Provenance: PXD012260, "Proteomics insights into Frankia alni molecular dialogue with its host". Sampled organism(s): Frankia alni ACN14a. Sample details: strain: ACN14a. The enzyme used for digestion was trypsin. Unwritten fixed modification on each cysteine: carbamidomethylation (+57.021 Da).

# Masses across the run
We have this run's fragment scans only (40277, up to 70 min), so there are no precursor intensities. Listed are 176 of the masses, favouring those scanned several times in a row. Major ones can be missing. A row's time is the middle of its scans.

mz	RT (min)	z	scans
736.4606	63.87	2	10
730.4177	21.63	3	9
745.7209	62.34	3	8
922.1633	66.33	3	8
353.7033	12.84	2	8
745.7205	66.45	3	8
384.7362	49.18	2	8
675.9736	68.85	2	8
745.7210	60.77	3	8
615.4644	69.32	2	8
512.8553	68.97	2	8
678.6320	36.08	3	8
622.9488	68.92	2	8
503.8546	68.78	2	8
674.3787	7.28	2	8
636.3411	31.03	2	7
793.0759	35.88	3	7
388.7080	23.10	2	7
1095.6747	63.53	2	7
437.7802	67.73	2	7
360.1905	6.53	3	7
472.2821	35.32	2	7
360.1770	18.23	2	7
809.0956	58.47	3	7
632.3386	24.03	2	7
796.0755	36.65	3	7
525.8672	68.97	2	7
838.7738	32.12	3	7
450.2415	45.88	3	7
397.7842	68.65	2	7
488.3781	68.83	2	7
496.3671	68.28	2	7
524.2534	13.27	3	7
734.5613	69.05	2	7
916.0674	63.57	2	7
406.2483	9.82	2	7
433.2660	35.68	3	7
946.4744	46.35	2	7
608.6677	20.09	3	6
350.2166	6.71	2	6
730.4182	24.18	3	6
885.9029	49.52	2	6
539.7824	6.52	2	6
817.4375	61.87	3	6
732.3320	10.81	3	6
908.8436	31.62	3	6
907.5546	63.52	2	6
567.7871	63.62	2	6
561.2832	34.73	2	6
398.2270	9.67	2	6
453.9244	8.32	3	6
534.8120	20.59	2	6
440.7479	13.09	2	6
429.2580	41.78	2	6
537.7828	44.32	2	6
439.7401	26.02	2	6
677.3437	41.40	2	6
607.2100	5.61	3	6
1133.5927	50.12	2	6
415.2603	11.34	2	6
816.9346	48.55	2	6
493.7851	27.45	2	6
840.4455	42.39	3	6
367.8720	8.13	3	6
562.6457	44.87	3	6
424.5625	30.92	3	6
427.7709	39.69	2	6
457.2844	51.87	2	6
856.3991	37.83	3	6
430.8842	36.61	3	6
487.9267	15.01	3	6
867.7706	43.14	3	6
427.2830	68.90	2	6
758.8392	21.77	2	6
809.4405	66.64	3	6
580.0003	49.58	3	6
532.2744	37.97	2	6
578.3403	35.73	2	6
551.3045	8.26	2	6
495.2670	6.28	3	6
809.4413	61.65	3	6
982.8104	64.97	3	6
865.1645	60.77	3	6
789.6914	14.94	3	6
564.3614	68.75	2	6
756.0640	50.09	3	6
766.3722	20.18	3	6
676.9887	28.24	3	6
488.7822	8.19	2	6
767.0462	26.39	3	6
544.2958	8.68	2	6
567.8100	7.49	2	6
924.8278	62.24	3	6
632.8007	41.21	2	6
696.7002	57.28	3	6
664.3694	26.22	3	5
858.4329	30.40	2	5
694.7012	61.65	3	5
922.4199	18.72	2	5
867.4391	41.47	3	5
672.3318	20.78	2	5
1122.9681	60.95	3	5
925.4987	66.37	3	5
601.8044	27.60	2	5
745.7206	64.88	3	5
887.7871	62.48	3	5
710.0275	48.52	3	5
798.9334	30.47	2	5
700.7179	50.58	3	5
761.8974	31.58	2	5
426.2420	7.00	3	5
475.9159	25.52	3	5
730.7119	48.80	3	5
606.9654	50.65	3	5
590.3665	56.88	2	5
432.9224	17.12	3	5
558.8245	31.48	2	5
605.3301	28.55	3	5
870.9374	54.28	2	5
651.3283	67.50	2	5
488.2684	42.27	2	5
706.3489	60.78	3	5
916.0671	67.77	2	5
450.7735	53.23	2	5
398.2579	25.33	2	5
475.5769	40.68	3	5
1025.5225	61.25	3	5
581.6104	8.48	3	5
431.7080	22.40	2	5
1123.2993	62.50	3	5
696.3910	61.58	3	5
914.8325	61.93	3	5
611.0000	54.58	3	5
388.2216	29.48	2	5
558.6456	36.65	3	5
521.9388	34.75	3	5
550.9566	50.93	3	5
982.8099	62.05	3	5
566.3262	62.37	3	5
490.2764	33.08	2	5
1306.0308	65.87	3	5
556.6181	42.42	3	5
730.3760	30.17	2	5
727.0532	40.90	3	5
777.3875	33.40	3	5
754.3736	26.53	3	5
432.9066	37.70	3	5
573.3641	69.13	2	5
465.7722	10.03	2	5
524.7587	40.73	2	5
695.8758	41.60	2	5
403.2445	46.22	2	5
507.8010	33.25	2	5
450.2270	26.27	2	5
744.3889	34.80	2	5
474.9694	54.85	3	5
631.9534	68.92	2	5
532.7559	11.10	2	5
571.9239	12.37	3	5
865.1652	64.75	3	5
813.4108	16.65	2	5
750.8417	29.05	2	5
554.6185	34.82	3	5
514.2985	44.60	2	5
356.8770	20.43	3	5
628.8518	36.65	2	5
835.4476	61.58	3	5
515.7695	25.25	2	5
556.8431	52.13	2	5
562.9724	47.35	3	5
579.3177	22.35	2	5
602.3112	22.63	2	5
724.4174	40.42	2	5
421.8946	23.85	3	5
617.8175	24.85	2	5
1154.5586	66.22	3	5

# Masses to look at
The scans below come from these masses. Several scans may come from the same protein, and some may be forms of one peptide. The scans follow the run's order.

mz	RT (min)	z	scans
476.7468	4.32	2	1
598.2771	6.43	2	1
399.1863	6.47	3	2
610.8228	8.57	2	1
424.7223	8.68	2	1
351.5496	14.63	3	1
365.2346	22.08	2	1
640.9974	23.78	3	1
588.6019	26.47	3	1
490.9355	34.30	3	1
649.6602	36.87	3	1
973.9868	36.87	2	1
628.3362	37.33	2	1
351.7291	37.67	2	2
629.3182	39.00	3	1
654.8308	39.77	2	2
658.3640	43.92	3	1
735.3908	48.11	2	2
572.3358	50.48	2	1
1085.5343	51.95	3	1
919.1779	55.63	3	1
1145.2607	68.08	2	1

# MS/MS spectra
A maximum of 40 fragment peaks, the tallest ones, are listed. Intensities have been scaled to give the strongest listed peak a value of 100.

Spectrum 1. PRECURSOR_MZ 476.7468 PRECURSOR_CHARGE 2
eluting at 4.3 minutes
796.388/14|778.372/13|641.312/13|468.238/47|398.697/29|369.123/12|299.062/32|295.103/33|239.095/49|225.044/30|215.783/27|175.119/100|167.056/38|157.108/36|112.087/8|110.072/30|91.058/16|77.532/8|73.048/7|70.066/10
Peak assignments: H immonium at 110.072, R-NH3 immonium at 112.087, y1-H2O+ at 157.108, y1+ at 175.119, y6++ at 398.697, parent-NH3++ at 468.238, b5+ at 641.312, b6+ at 778.372, y6+ at 796.388
Ranked matches:
  RHAEFHR, 30%

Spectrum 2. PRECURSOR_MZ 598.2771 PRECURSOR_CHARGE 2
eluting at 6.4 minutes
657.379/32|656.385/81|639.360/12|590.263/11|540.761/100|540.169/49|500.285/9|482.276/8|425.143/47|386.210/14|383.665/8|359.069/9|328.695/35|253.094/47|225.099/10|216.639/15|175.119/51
Peak assignments: y1+ at 175.119, a2+ at 225.099, b2+ at 253.094, y5++ at 328.695, y6++ at 386.210, b4+ at 425.143, int. PEVR at 482.276, b5+ at 540.169, y9++ at 540.761, y5-NH3+ at 639.360, y5+ at 656.385
Ranked matches:
  DHGDDPEVRR, 99%

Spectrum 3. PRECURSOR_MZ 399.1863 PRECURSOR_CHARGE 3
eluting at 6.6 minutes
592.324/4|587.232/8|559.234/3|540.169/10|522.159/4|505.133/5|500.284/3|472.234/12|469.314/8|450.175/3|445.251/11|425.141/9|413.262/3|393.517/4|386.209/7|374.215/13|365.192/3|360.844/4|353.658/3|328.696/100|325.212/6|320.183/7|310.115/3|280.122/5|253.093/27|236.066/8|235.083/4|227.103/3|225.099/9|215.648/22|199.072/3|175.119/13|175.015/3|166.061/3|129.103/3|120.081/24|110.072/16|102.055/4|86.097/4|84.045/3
Same neutral mass as scan 2, in a different charge state and at about the same time. Shared peaks include scan 2's b2+, b4+, b5+, y1+, y5++ and y6++.
Peak assignments: E-H2O immonium at 84.045, E immonium at 102.055, H immonium at 110.072, y1+ at 175.119, y3++ at 215.648, a2+ at 225.099, int. PE at 227.103, b2-H2O+ at 235.083, b2+ at 253.093, b3+ at 310.115, y5-NH3++ at 320.183, y5++ at 328.696, y9+++ at 360.844, y6++ at 386.209, y3-NH3+ at 413.262, b4+ at 425.141, y8++ at 472.234, b5-H2O+ at 522.159, b5+ at 540.169
Ranked matches:
  DHGDDPEVRR, 99%

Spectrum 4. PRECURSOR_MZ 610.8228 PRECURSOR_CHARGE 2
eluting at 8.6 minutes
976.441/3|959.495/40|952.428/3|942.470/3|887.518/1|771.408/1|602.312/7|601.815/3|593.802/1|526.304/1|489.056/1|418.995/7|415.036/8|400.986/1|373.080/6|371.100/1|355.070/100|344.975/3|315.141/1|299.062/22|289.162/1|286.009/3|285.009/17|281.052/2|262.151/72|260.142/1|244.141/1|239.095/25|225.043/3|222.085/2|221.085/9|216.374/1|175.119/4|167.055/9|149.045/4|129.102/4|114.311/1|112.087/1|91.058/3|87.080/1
Peak assignments: R-NH3 immonium at 112.087, y1+ at 175.119, y2-H2O+ at 244.141, y2+ at 262.151, parent-H2O++ at 601.815, parent-NH3++ at 602.312, b8-NH3+ at 942.470, b8+ at 959.495, y8-NH3+ at 976.441
Ranked matches:
  KVAERYPDSR, 60%

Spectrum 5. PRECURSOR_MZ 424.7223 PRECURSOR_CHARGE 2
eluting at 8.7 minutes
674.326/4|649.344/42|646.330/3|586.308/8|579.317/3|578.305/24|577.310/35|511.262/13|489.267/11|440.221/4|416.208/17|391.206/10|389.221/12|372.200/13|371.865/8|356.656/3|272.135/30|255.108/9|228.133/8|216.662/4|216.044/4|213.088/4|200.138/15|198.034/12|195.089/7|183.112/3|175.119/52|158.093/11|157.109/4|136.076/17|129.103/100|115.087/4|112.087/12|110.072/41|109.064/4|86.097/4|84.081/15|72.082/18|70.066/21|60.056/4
Peak assignments: P immonium at 70.066, R-NH3 immonium at 112.087, Y immonium at 136.076, y1-H2O+ at 157.109, y1-NH3+ at 158.093, y1+ at 175.119, b2-NH3+ at 255.108, b2+ at 272.135, y3-H2O+ at 391.206, parent-NH3++ at 416.208, b4+ at 440.221, b5+ at 511.262, y5+ at 577.310, a6+ at 646.330, b6+ at 674.326
Ranked matches:
  RDPAAYR, 98%

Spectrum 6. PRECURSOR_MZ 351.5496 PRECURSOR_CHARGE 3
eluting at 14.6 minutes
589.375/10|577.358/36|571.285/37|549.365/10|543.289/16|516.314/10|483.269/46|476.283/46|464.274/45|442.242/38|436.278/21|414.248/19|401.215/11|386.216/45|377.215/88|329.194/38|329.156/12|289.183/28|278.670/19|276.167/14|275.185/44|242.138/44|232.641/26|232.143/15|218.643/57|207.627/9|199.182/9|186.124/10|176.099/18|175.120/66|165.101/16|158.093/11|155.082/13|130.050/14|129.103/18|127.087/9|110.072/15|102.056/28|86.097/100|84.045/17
Peak assignments: L/I immonium at 86.097, H immonium at 110.072, y1-NH3+ at 158.093, y1+ at 175.120, b3++ at 176.099, b4++ at 232.641, y2+ at 276.167, b5++ at 289.183, y3+ at 377.215, a4+ at 436.278, b4+ at 464.274, y4+ at 476.283, a5+ at 549.365, b5+ at 577.358
Ranked matches:
  HRGILVTTR, 99%
Another precursor seems to contribute: DRGLEPGPGR (3+, m/z 351.85): y2+ at 232.143, b3+ at 329.156, y3+ at 329.194, y4+ at 386.216, b4+ at 442.242, y5+ at 483.269, b5+ at 571.285

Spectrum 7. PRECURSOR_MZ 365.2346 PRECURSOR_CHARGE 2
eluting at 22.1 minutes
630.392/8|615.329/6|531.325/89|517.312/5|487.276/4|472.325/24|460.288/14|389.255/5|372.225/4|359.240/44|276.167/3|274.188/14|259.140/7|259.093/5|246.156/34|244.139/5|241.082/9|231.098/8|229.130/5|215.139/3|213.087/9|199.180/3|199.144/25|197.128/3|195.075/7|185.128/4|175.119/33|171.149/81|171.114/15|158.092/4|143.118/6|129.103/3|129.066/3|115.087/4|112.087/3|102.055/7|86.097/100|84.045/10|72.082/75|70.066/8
Peak assignments: V immonium at 72.082, L/I immonium at 86.097, R-NH3 immonium at 112.087, int. VA-CO at 143.118, y1-NH3+ at 158.092, int. VA at 171.114, a2+ at 171.149, y1+ at 175.119, int. AL at 185.128, int. LT-H2O at 197.128, b2+ at 199.144, int. LT at 215.139, y2-NH3+ at 259.140, y2+ at 276.167, y3-NH3+ at 372.225, y3+ at 389.255, y4+ at 460.288, y5+ at 531.325, y6+ at 630.392
Ranked matches:
  VVAALTR, 99%

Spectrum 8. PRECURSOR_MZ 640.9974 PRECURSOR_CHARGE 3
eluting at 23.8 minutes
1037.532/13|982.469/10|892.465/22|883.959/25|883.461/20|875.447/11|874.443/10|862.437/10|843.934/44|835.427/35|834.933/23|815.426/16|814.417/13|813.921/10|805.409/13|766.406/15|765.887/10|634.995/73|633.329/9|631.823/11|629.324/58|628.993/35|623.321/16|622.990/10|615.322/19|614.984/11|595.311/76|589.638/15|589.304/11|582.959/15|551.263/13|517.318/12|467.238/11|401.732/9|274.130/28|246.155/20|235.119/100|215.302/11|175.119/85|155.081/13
Peak assignments: int. PG at 155.081, y1+ at 175.119, b2+ at 235.119, b3-H2O+ at 274.130, y7++ at 401.732, y4+ at 517.318, b11-H2O++ at 551.263, y17+++ at 595.311, y5-NH3+ at 615.322, parent-H2O+++ at 634.995, y15++ at 815.426, y16-H2O++ at 834.933, y16-NH3++ at 835.427, y16++ at 843.934, y17-H2O++ at 883.461, y17-NH3++ at 883.959, y17++ at 892.465
Ranked matches:
  HPGFGGTPRPDGIDSVRR, 90%

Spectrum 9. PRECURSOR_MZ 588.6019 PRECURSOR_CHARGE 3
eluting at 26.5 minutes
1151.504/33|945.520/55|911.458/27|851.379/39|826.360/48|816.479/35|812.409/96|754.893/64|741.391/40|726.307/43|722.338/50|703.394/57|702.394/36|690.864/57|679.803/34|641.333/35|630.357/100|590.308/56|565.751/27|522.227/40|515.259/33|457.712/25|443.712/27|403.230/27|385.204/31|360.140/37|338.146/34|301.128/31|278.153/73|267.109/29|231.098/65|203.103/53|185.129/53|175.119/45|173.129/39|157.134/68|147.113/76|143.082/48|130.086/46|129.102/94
Peak assignments: no ion series assigned
Ranked matches: none found

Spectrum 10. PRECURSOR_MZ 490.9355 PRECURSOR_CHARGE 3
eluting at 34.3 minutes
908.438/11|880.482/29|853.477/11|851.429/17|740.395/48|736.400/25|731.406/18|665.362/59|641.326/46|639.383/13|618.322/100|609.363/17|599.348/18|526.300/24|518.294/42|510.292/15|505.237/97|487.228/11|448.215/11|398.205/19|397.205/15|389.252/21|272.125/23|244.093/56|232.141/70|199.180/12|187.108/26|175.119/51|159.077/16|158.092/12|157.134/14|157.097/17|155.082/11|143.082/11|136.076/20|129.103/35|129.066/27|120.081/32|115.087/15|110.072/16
Peak assignments: y1-NH3+ at 158.092, int. GT at 159.077, y1+ at 175.119, a2+ at 187.108, y2+ at 232.141, int. PSNV at 398.205, y4+ at 448.215, y5-H2O+ at 487.228, y5+ at 505.237, y6+ at 618.322, b6+ at 641.326, y7+ at 731.406, b7+ at 740.395, b8+ at 853.477
Ranked matches:
  DVKPSNVLIGTDGR, 99%
Another precursor seems to contribute: VGDVVLYSK (2+, m/z 490.28): b2+ at 157.097, b3+ at 272.125, y3+ at 397.205, y4+ at 510.292, y5+ at 609.363, y8+ at 880.482

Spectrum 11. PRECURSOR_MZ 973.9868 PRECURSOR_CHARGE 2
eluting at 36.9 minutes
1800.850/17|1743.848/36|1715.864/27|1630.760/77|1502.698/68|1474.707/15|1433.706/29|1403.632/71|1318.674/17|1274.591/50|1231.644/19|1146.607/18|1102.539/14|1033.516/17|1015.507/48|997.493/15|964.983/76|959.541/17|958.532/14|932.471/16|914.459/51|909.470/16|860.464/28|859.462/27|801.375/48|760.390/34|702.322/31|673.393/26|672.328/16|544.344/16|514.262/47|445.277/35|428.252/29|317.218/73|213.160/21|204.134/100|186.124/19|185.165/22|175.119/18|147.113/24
Peak assignments: y1+ at 147.113, y2-H2O+ at 186.124, y2+ at 204.134, y3+ at 317.218, y4-NH3+ at 428.252, y4+ at 445.277, b4+ at 514.262, y5+ at 544.344, b6+ at 672.328, y6+ at 673.393, b13++ at 702.322, b7+ at 801.375, y17++ at 909.470, b8+ at 914.459, y9+ at 932.471, parent-H2O++ at 964.983, b9-H2O+ at 997.493, b9+ at 1015.507, y10+ at 1033.516, b10+ at 1102.539, y11+ at 1146.607, b12+ at 1274.591, b13+ at 1403.632, y14+ at 1433.706, a14+ at 1474.707, b14+ at 1502.698, b15+ at 1630.760, b16+ at 1743.848, b17+ at 1800.850
Ranked matches:
  ERIDSAELTSGDEVQIGK, 99%

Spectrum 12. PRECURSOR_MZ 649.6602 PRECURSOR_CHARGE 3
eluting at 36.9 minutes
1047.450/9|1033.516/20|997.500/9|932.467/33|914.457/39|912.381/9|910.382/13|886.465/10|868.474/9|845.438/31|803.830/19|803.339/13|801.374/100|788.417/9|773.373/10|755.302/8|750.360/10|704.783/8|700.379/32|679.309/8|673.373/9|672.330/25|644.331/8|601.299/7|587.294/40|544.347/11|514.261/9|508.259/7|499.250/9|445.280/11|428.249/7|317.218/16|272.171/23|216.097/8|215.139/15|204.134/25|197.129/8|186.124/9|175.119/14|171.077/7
Same neutral mass as scan 11, in a different charge state and at about the same time. Shared peaks include that scan's b7+, b8+, y2+, y3+, y4+, y5+, y9+ and y10+.
Peak assignments: y2-H2O+ at 186.124, int. LT-H2O at 197.129, y2+ at 204.134, int. LT at 215.139, y3+ at 317.218, y4-NH3+ at 428.249, y4+ at 445.280, b9-H2O++ at 499.250, b9++ at 508.259, b4+ at 514.261, y5+ at 544.347, b5+ at 601.299, b6+ at 672.330, y7+ at 788.417, b7+ at 801.374, y8+ at 845.438, a8+ at 886.465, b8+ at 914.457, y9+ at 932.467, b9-H2O+ at 997.500, y10+ at 1033.516
Ranked matches:
  ERIDSAELTSGDEVQIGK, 99%

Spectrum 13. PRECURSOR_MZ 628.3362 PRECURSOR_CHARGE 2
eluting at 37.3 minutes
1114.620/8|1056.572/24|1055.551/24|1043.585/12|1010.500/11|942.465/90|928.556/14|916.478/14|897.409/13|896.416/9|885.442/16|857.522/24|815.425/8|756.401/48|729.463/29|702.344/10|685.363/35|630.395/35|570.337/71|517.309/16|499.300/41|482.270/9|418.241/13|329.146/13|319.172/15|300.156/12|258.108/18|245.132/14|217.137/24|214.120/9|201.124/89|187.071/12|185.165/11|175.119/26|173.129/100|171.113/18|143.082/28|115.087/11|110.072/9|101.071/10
Peak assignments: Q immonium at 101.071, int. LG at 171.113, a2+ at 173.129, y1+ at 175.119, int. GE at 187.071, b2+ at 201.124, int. GEA at 258.108, int. LGE at 300.156, y4+ at 499.300, y5+ at 570.337, y6+ at 685.363, y7+ at 756.401, y8+ at 885.442, y9+ at 942.465, y10+ at 1055.551
Ranked matches:
  SLLGEADAPVQR, 99%
Another precursor seems to contribute: AAADAQVLVVGSR (2+, m/z 628.85): b2+ at 143.082, b3+ at 214.120, y3+ at 319.172, b4+ at 329.146, y4+ at 418.241, y5+ at 517.309, y6+ at 630.395, y7+ at 729.463, y8+ at 857.522, y9+ at 928.556, y10+ at 1043.585, y11+ at 1114.620

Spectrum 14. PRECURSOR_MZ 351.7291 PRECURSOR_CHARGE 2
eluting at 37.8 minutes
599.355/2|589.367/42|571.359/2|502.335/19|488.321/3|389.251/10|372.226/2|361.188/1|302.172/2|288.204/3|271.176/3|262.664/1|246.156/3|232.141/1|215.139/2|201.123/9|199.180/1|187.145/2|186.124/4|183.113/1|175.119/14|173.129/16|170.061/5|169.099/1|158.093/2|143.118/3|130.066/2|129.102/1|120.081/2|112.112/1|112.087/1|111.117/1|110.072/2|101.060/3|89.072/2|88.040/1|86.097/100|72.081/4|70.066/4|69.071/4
Peak assignments: L/I immonium at 86.097, y1-H2O+ at 129.102, a2+ at 173.129, b2-H2O+ at 183.113, y2-H2O+ at 186.124, b2+ at 201.123, y4-NH3+ at 372.226, y4+ at 389.251, y5+ at 502.335
Ranked matches:
  SLLKGGK, 80%

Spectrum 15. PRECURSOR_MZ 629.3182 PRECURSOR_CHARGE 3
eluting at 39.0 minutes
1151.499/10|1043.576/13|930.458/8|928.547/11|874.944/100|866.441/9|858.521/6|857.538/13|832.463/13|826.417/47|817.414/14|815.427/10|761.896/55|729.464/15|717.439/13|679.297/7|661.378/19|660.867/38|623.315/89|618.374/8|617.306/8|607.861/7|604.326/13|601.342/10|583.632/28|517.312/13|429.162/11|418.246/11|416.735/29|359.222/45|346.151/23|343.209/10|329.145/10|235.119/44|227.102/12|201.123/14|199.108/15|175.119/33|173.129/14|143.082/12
Peak assignments: int. VT-CO at 173.129, y1+ at 175.119, int. PE-CO at 199.108, int. VT at 201.123, int. PE at 227.102, b2+ at 235.119, int. VSR at 343.209, b3-H2O+ at 346.151, y6++ at 359.222, y7++ at 416.735, int. PESD at 429.162, y15+++ at 583.632, y5-NH3+ at 601.342, y10++ at 604.326, y5+ at 618.374, parent-H2O+++ at 623.315, y11++ at 660.867, y6+ at 717.439, y13++ at 761.896, y14-H2O++ at 817.414, y14++ at 826.417, y7+ at 832.463, y15++ at 874.944, y8-NH3+ at 930.458, b10-H2O+ at 1151.499
Ranked matches:
  HPESDIFLDDVTVSRR, 99%

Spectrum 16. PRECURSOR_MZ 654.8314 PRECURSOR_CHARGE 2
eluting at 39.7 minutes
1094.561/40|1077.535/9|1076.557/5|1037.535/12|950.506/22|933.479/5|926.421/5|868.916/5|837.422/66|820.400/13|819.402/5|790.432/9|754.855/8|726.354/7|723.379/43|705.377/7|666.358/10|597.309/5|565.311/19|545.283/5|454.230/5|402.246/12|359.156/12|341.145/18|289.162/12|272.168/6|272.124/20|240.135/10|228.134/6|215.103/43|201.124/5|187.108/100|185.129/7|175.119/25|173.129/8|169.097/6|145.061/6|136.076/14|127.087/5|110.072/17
Peak assignments: Y immonium at 136.076, int. GS at 145.061, int. SL-CO at 173.129, y1+ at 175.119, a2+ at 187.108, int. SL at 201.124, b2+ at 215.103, int. LN at 228.134, b3+ at 272.124, y2+ at 289.162, b4-H2O+ at 341.145, b4+ at 359.156, y3+ at 402.246, b5-H2O+ at 454.230, y4+ at 565.311, y5+ at 666.358, y6+ at 723.379, y7-NH3+ at 820.400, y7+ at 837.422, y8-NH3+ at 933.479, y8+ at 950.506, y9+ at 1037.535, y10-H2O+ at 1076.557, y10-NH3+ at 1077.535, y10+ at 1094.561
Ranked matches:
  DVGSLNGTYLNR, 99%

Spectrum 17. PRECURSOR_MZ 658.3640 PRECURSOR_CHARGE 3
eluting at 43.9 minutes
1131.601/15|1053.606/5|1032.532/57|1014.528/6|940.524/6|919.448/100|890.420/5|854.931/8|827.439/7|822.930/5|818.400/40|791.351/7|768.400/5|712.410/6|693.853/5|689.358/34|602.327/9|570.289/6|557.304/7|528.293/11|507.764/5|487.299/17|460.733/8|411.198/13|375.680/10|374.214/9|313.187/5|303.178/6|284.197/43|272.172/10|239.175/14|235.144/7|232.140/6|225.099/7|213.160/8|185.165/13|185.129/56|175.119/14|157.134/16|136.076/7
Peak assignments: no ion series assigned
Ranked matches: unassigned

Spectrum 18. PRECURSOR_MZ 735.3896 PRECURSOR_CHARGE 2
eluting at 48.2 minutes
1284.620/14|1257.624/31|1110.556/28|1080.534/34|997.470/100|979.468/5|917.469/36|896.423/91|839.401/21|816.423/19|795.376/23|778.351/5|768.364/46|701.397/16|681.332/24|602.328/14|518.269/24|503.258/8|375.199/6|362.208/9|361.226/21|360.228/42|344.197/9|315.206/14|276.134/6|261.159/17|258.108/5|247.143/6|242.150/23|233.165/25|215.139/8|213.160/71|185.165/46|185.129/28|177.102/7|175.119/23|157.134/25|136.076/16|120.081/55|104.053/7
Peak assignments: F immonium at 120.081, Y immonium at 136.076, y1+ at 175.119, a2+ at 185.165, b2+ at 213.160, int. LT at 215.139, int. FL-CO at 233.165, int. VF at 247.143, int. FL at 261.159, int. FLT-H2O at 344.197, b3+ at 360.228, int. FLT at 362.208, y6+ at 518.269, y7+ at 681.332, y8+ at 768.364, y9+ at 839.401, y10+ at 896.423, y11-H2O+ at 979.468, y11+ at 997.470, y12+ at 1110.556, y13+ at 1257.624
Ranked matches:
  LVFLTGASYGGSAAR, 99%

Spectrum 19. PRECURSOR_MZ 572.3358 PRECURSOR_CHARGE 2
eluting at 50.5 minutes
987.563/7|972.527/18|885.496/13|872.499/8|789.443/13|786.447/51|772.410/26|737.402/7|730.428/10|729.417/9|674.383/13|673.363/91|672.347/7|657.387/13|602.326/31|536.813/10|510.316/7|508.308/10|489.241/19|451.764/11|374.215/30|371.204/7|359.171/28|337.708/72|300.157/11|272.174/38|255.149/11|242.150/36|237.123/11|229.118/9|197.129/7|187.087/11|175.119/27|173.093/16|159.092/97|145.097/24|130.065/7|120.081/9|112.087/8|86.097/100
Peak assignments: L/I immonium at 86.097, R-NH3 immonium at 112.087, F immonium at 120.081, y1+ at 175.119, int. LD at 229.118, b3+ at 242.150, y2-NH3+ at 255.149, y2+ at 272.174, y5++ at 337.708, y7++ at 451.764, y8++ at 508.308, y4-NH3+ at 510.316, y9++ at 536.813, y5-NH3+ at 657.387, y6-NH3+ at 772.410, y6+ at 789.443, b8+ at 872.499, y7-NH3+ at 885.496
Ranked matches:
  AGLLDFVRPR, 99%
Another precursor seems to contribute: TAWLALDAAGR (2+, m/z 572.81): b2+ at 173.093, b3+ at 359.171, y4+ at 374.215, y5+ at 489.241, y6+ at 602.326, y7+ at 673.363, y8+ at 786.447, y9+ at 972.527

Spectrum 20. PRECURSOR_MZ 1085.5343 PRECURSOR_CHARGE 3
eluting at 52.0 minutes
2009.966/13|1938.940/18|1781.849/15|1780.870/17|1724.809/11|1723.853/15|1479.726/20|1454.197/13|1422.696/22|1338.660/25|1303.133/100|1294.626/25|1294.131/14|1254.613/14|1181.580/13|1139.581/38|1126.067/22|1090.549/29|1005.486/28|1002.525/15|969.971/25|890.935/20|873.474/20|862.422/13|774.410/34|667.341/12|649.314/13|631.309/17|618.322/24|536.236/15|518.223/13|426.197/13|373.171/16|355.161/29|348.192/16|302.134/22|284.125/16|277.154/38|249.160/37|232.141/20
Peak assignments: y2+ at 232.141, a2+ at 249.160, b2+ at 277.154, int. PAD at 284.125, int. ATE at 302.134, b3+ at 348.192, int. PEQ at 355.161, int. ATEA at 373.171, int. APEQ at 426.197, y6+ at 618.322, b6-H2O+ at 631.309, b6+ at 649.314, y8+ at 774.410, y17++ at 862.422, y9+ at 873.474, y18++ at 890.935, y20++ at 969.971, y10+ at 1002.525, y21++ at 1005.486, y23++ at 1090.549, y24++ at 1126.067, y11+ at 1139.581, y25-NH3++ at 1181.580, y12+ at 1254.613, y27-H2O++ at 1294.131, y27-NH3++ at 1294.626, y27++ at 1303.133, y28++ at 1338.660, y14+ at 1422.696, y15+ at 1479.726, y17+ at 1723.853, y18+ at 1780.870, y20+ at 1938.940, y21+ at 2009.966
Ranked matches:
  IYATEAPEQAGLAGTGPFGPADHEVGVGSLEGR at M+1, 99%

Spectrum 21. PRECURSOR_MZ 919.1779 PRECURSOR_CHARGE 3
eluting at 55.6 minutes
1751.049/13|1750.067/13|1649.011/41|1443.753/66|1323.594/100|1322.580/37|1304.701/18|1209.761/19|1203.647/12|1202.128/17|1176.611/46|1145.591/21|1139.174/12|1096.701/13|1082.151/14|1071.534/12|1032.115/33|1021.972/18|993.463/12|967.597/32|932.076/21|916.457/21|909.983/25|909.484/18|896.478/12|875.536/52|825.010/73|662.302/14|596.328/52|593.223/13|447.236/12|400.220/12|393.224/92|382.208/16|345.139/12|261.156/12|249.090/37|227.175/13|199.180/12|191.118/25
Peak assignments: no ion series assigned
Ranked matches: unassigned

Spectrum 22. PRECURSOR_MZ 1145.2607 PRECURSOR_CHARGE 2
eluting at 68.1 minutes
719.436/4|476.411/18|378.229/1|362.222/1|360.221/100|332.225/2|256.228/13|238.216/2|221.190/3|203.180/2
Peak assignments: no ion series assigned
Ranked matches: no peptide assigned

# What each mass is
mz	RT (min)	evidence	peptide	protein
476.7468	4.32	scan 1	RHAEFHR (only a guess)	FHA domain-containing protein (Q0RNG8), if the peptide is right
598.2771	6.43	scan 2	DHGDDPEVRR	mtnC
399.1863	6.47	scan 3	DHGDDPEVRR	mtnC
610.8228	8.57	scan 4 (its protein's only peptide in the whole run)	KVAERYPDSR (uncertain)	Integral membrane protein (Q0RFH4), if the peptide is right (rests on one peptide)
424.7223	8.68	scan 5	RDPAAYR	mtnC
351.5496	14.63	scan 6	HRGILVTTR	ATP binding protein (Q0RR70)
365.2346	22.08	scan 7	VVAALTR	mtnC
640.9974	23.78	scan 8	HPGFGGTPRPDGIDSVRR	Hydrolase (Q0RT55)
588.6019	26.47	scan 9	no label	-
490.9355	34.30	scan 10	DVKPSNVLIGTDGR	non-specific serine/threonine protein kinase (Q0RSN5)
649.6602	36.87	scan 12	ERIDSAELTSGDEVQIGK	FHA domain-containing protein (Q0RNG8)
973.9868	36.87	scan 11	ERIDSAELTSGDEVQIGK	FHA domain-containing protein (Q0RNG8)
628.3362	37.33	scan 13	SLLGEADAPVQR	mtnC
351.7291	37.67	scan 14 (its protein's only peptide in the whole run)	SLLKGGK (uncertain)	Uncharacterized protein (Q0RU40), if the peptide is right (rests on one peptide)
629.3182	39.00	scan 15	HPESDIFLDDVTVSRR	FHA domain-containing protein (Q0RNG8)
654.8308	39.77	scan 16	DVGSLNGTYLNR	FHA domain-containing protein (Q0RNG8)
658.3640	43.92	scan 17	no label	-
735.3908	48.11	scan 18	LVFLTGASYGGSAAR	FHA domain-containing protein (Q0RNG8)
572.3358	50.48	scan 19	AGLLDFVRPR	ATP binding protein (Q0RR70)
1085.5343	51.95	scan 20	IYATEAPEQAGLAGTGPFGPADHEVGVGSLEGR at M+1	non-specific serine/threonine protein kinase (Q0RSN5)
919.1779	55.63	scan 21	no label	-
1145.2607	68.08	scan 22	no label	-

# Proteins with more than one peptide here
- Scans 2, 3, 5, 7 and 13: 4 peptides of Enolase-phosphatase E1 (mtnC, Q0RQV6). These scans cover residues 43-52, 59-77 and 167-173 of its 236 residues.
- Scans 6 and 19: 2 peptides of ATP binding protein (FRAAL1291, Q0RR70). These scans cover residues 14-32 of its 159 residues.
- Scans 10 and 20: 2 peptides of non-specific serine/threonine protein kinase (FRAAL0753, Q0RSN5). These scans cover residues 143-156 and 664-696 of its 740 residues.
- Scans 11, 12, 15, 16 and 18: 4 peptides of FHA domain-containing protein (FRAAL2271, Q0RNG8). These scans cover residues 73-88, 105-134 and 137-151 of its 151 residues. Scan 1 may belong here too.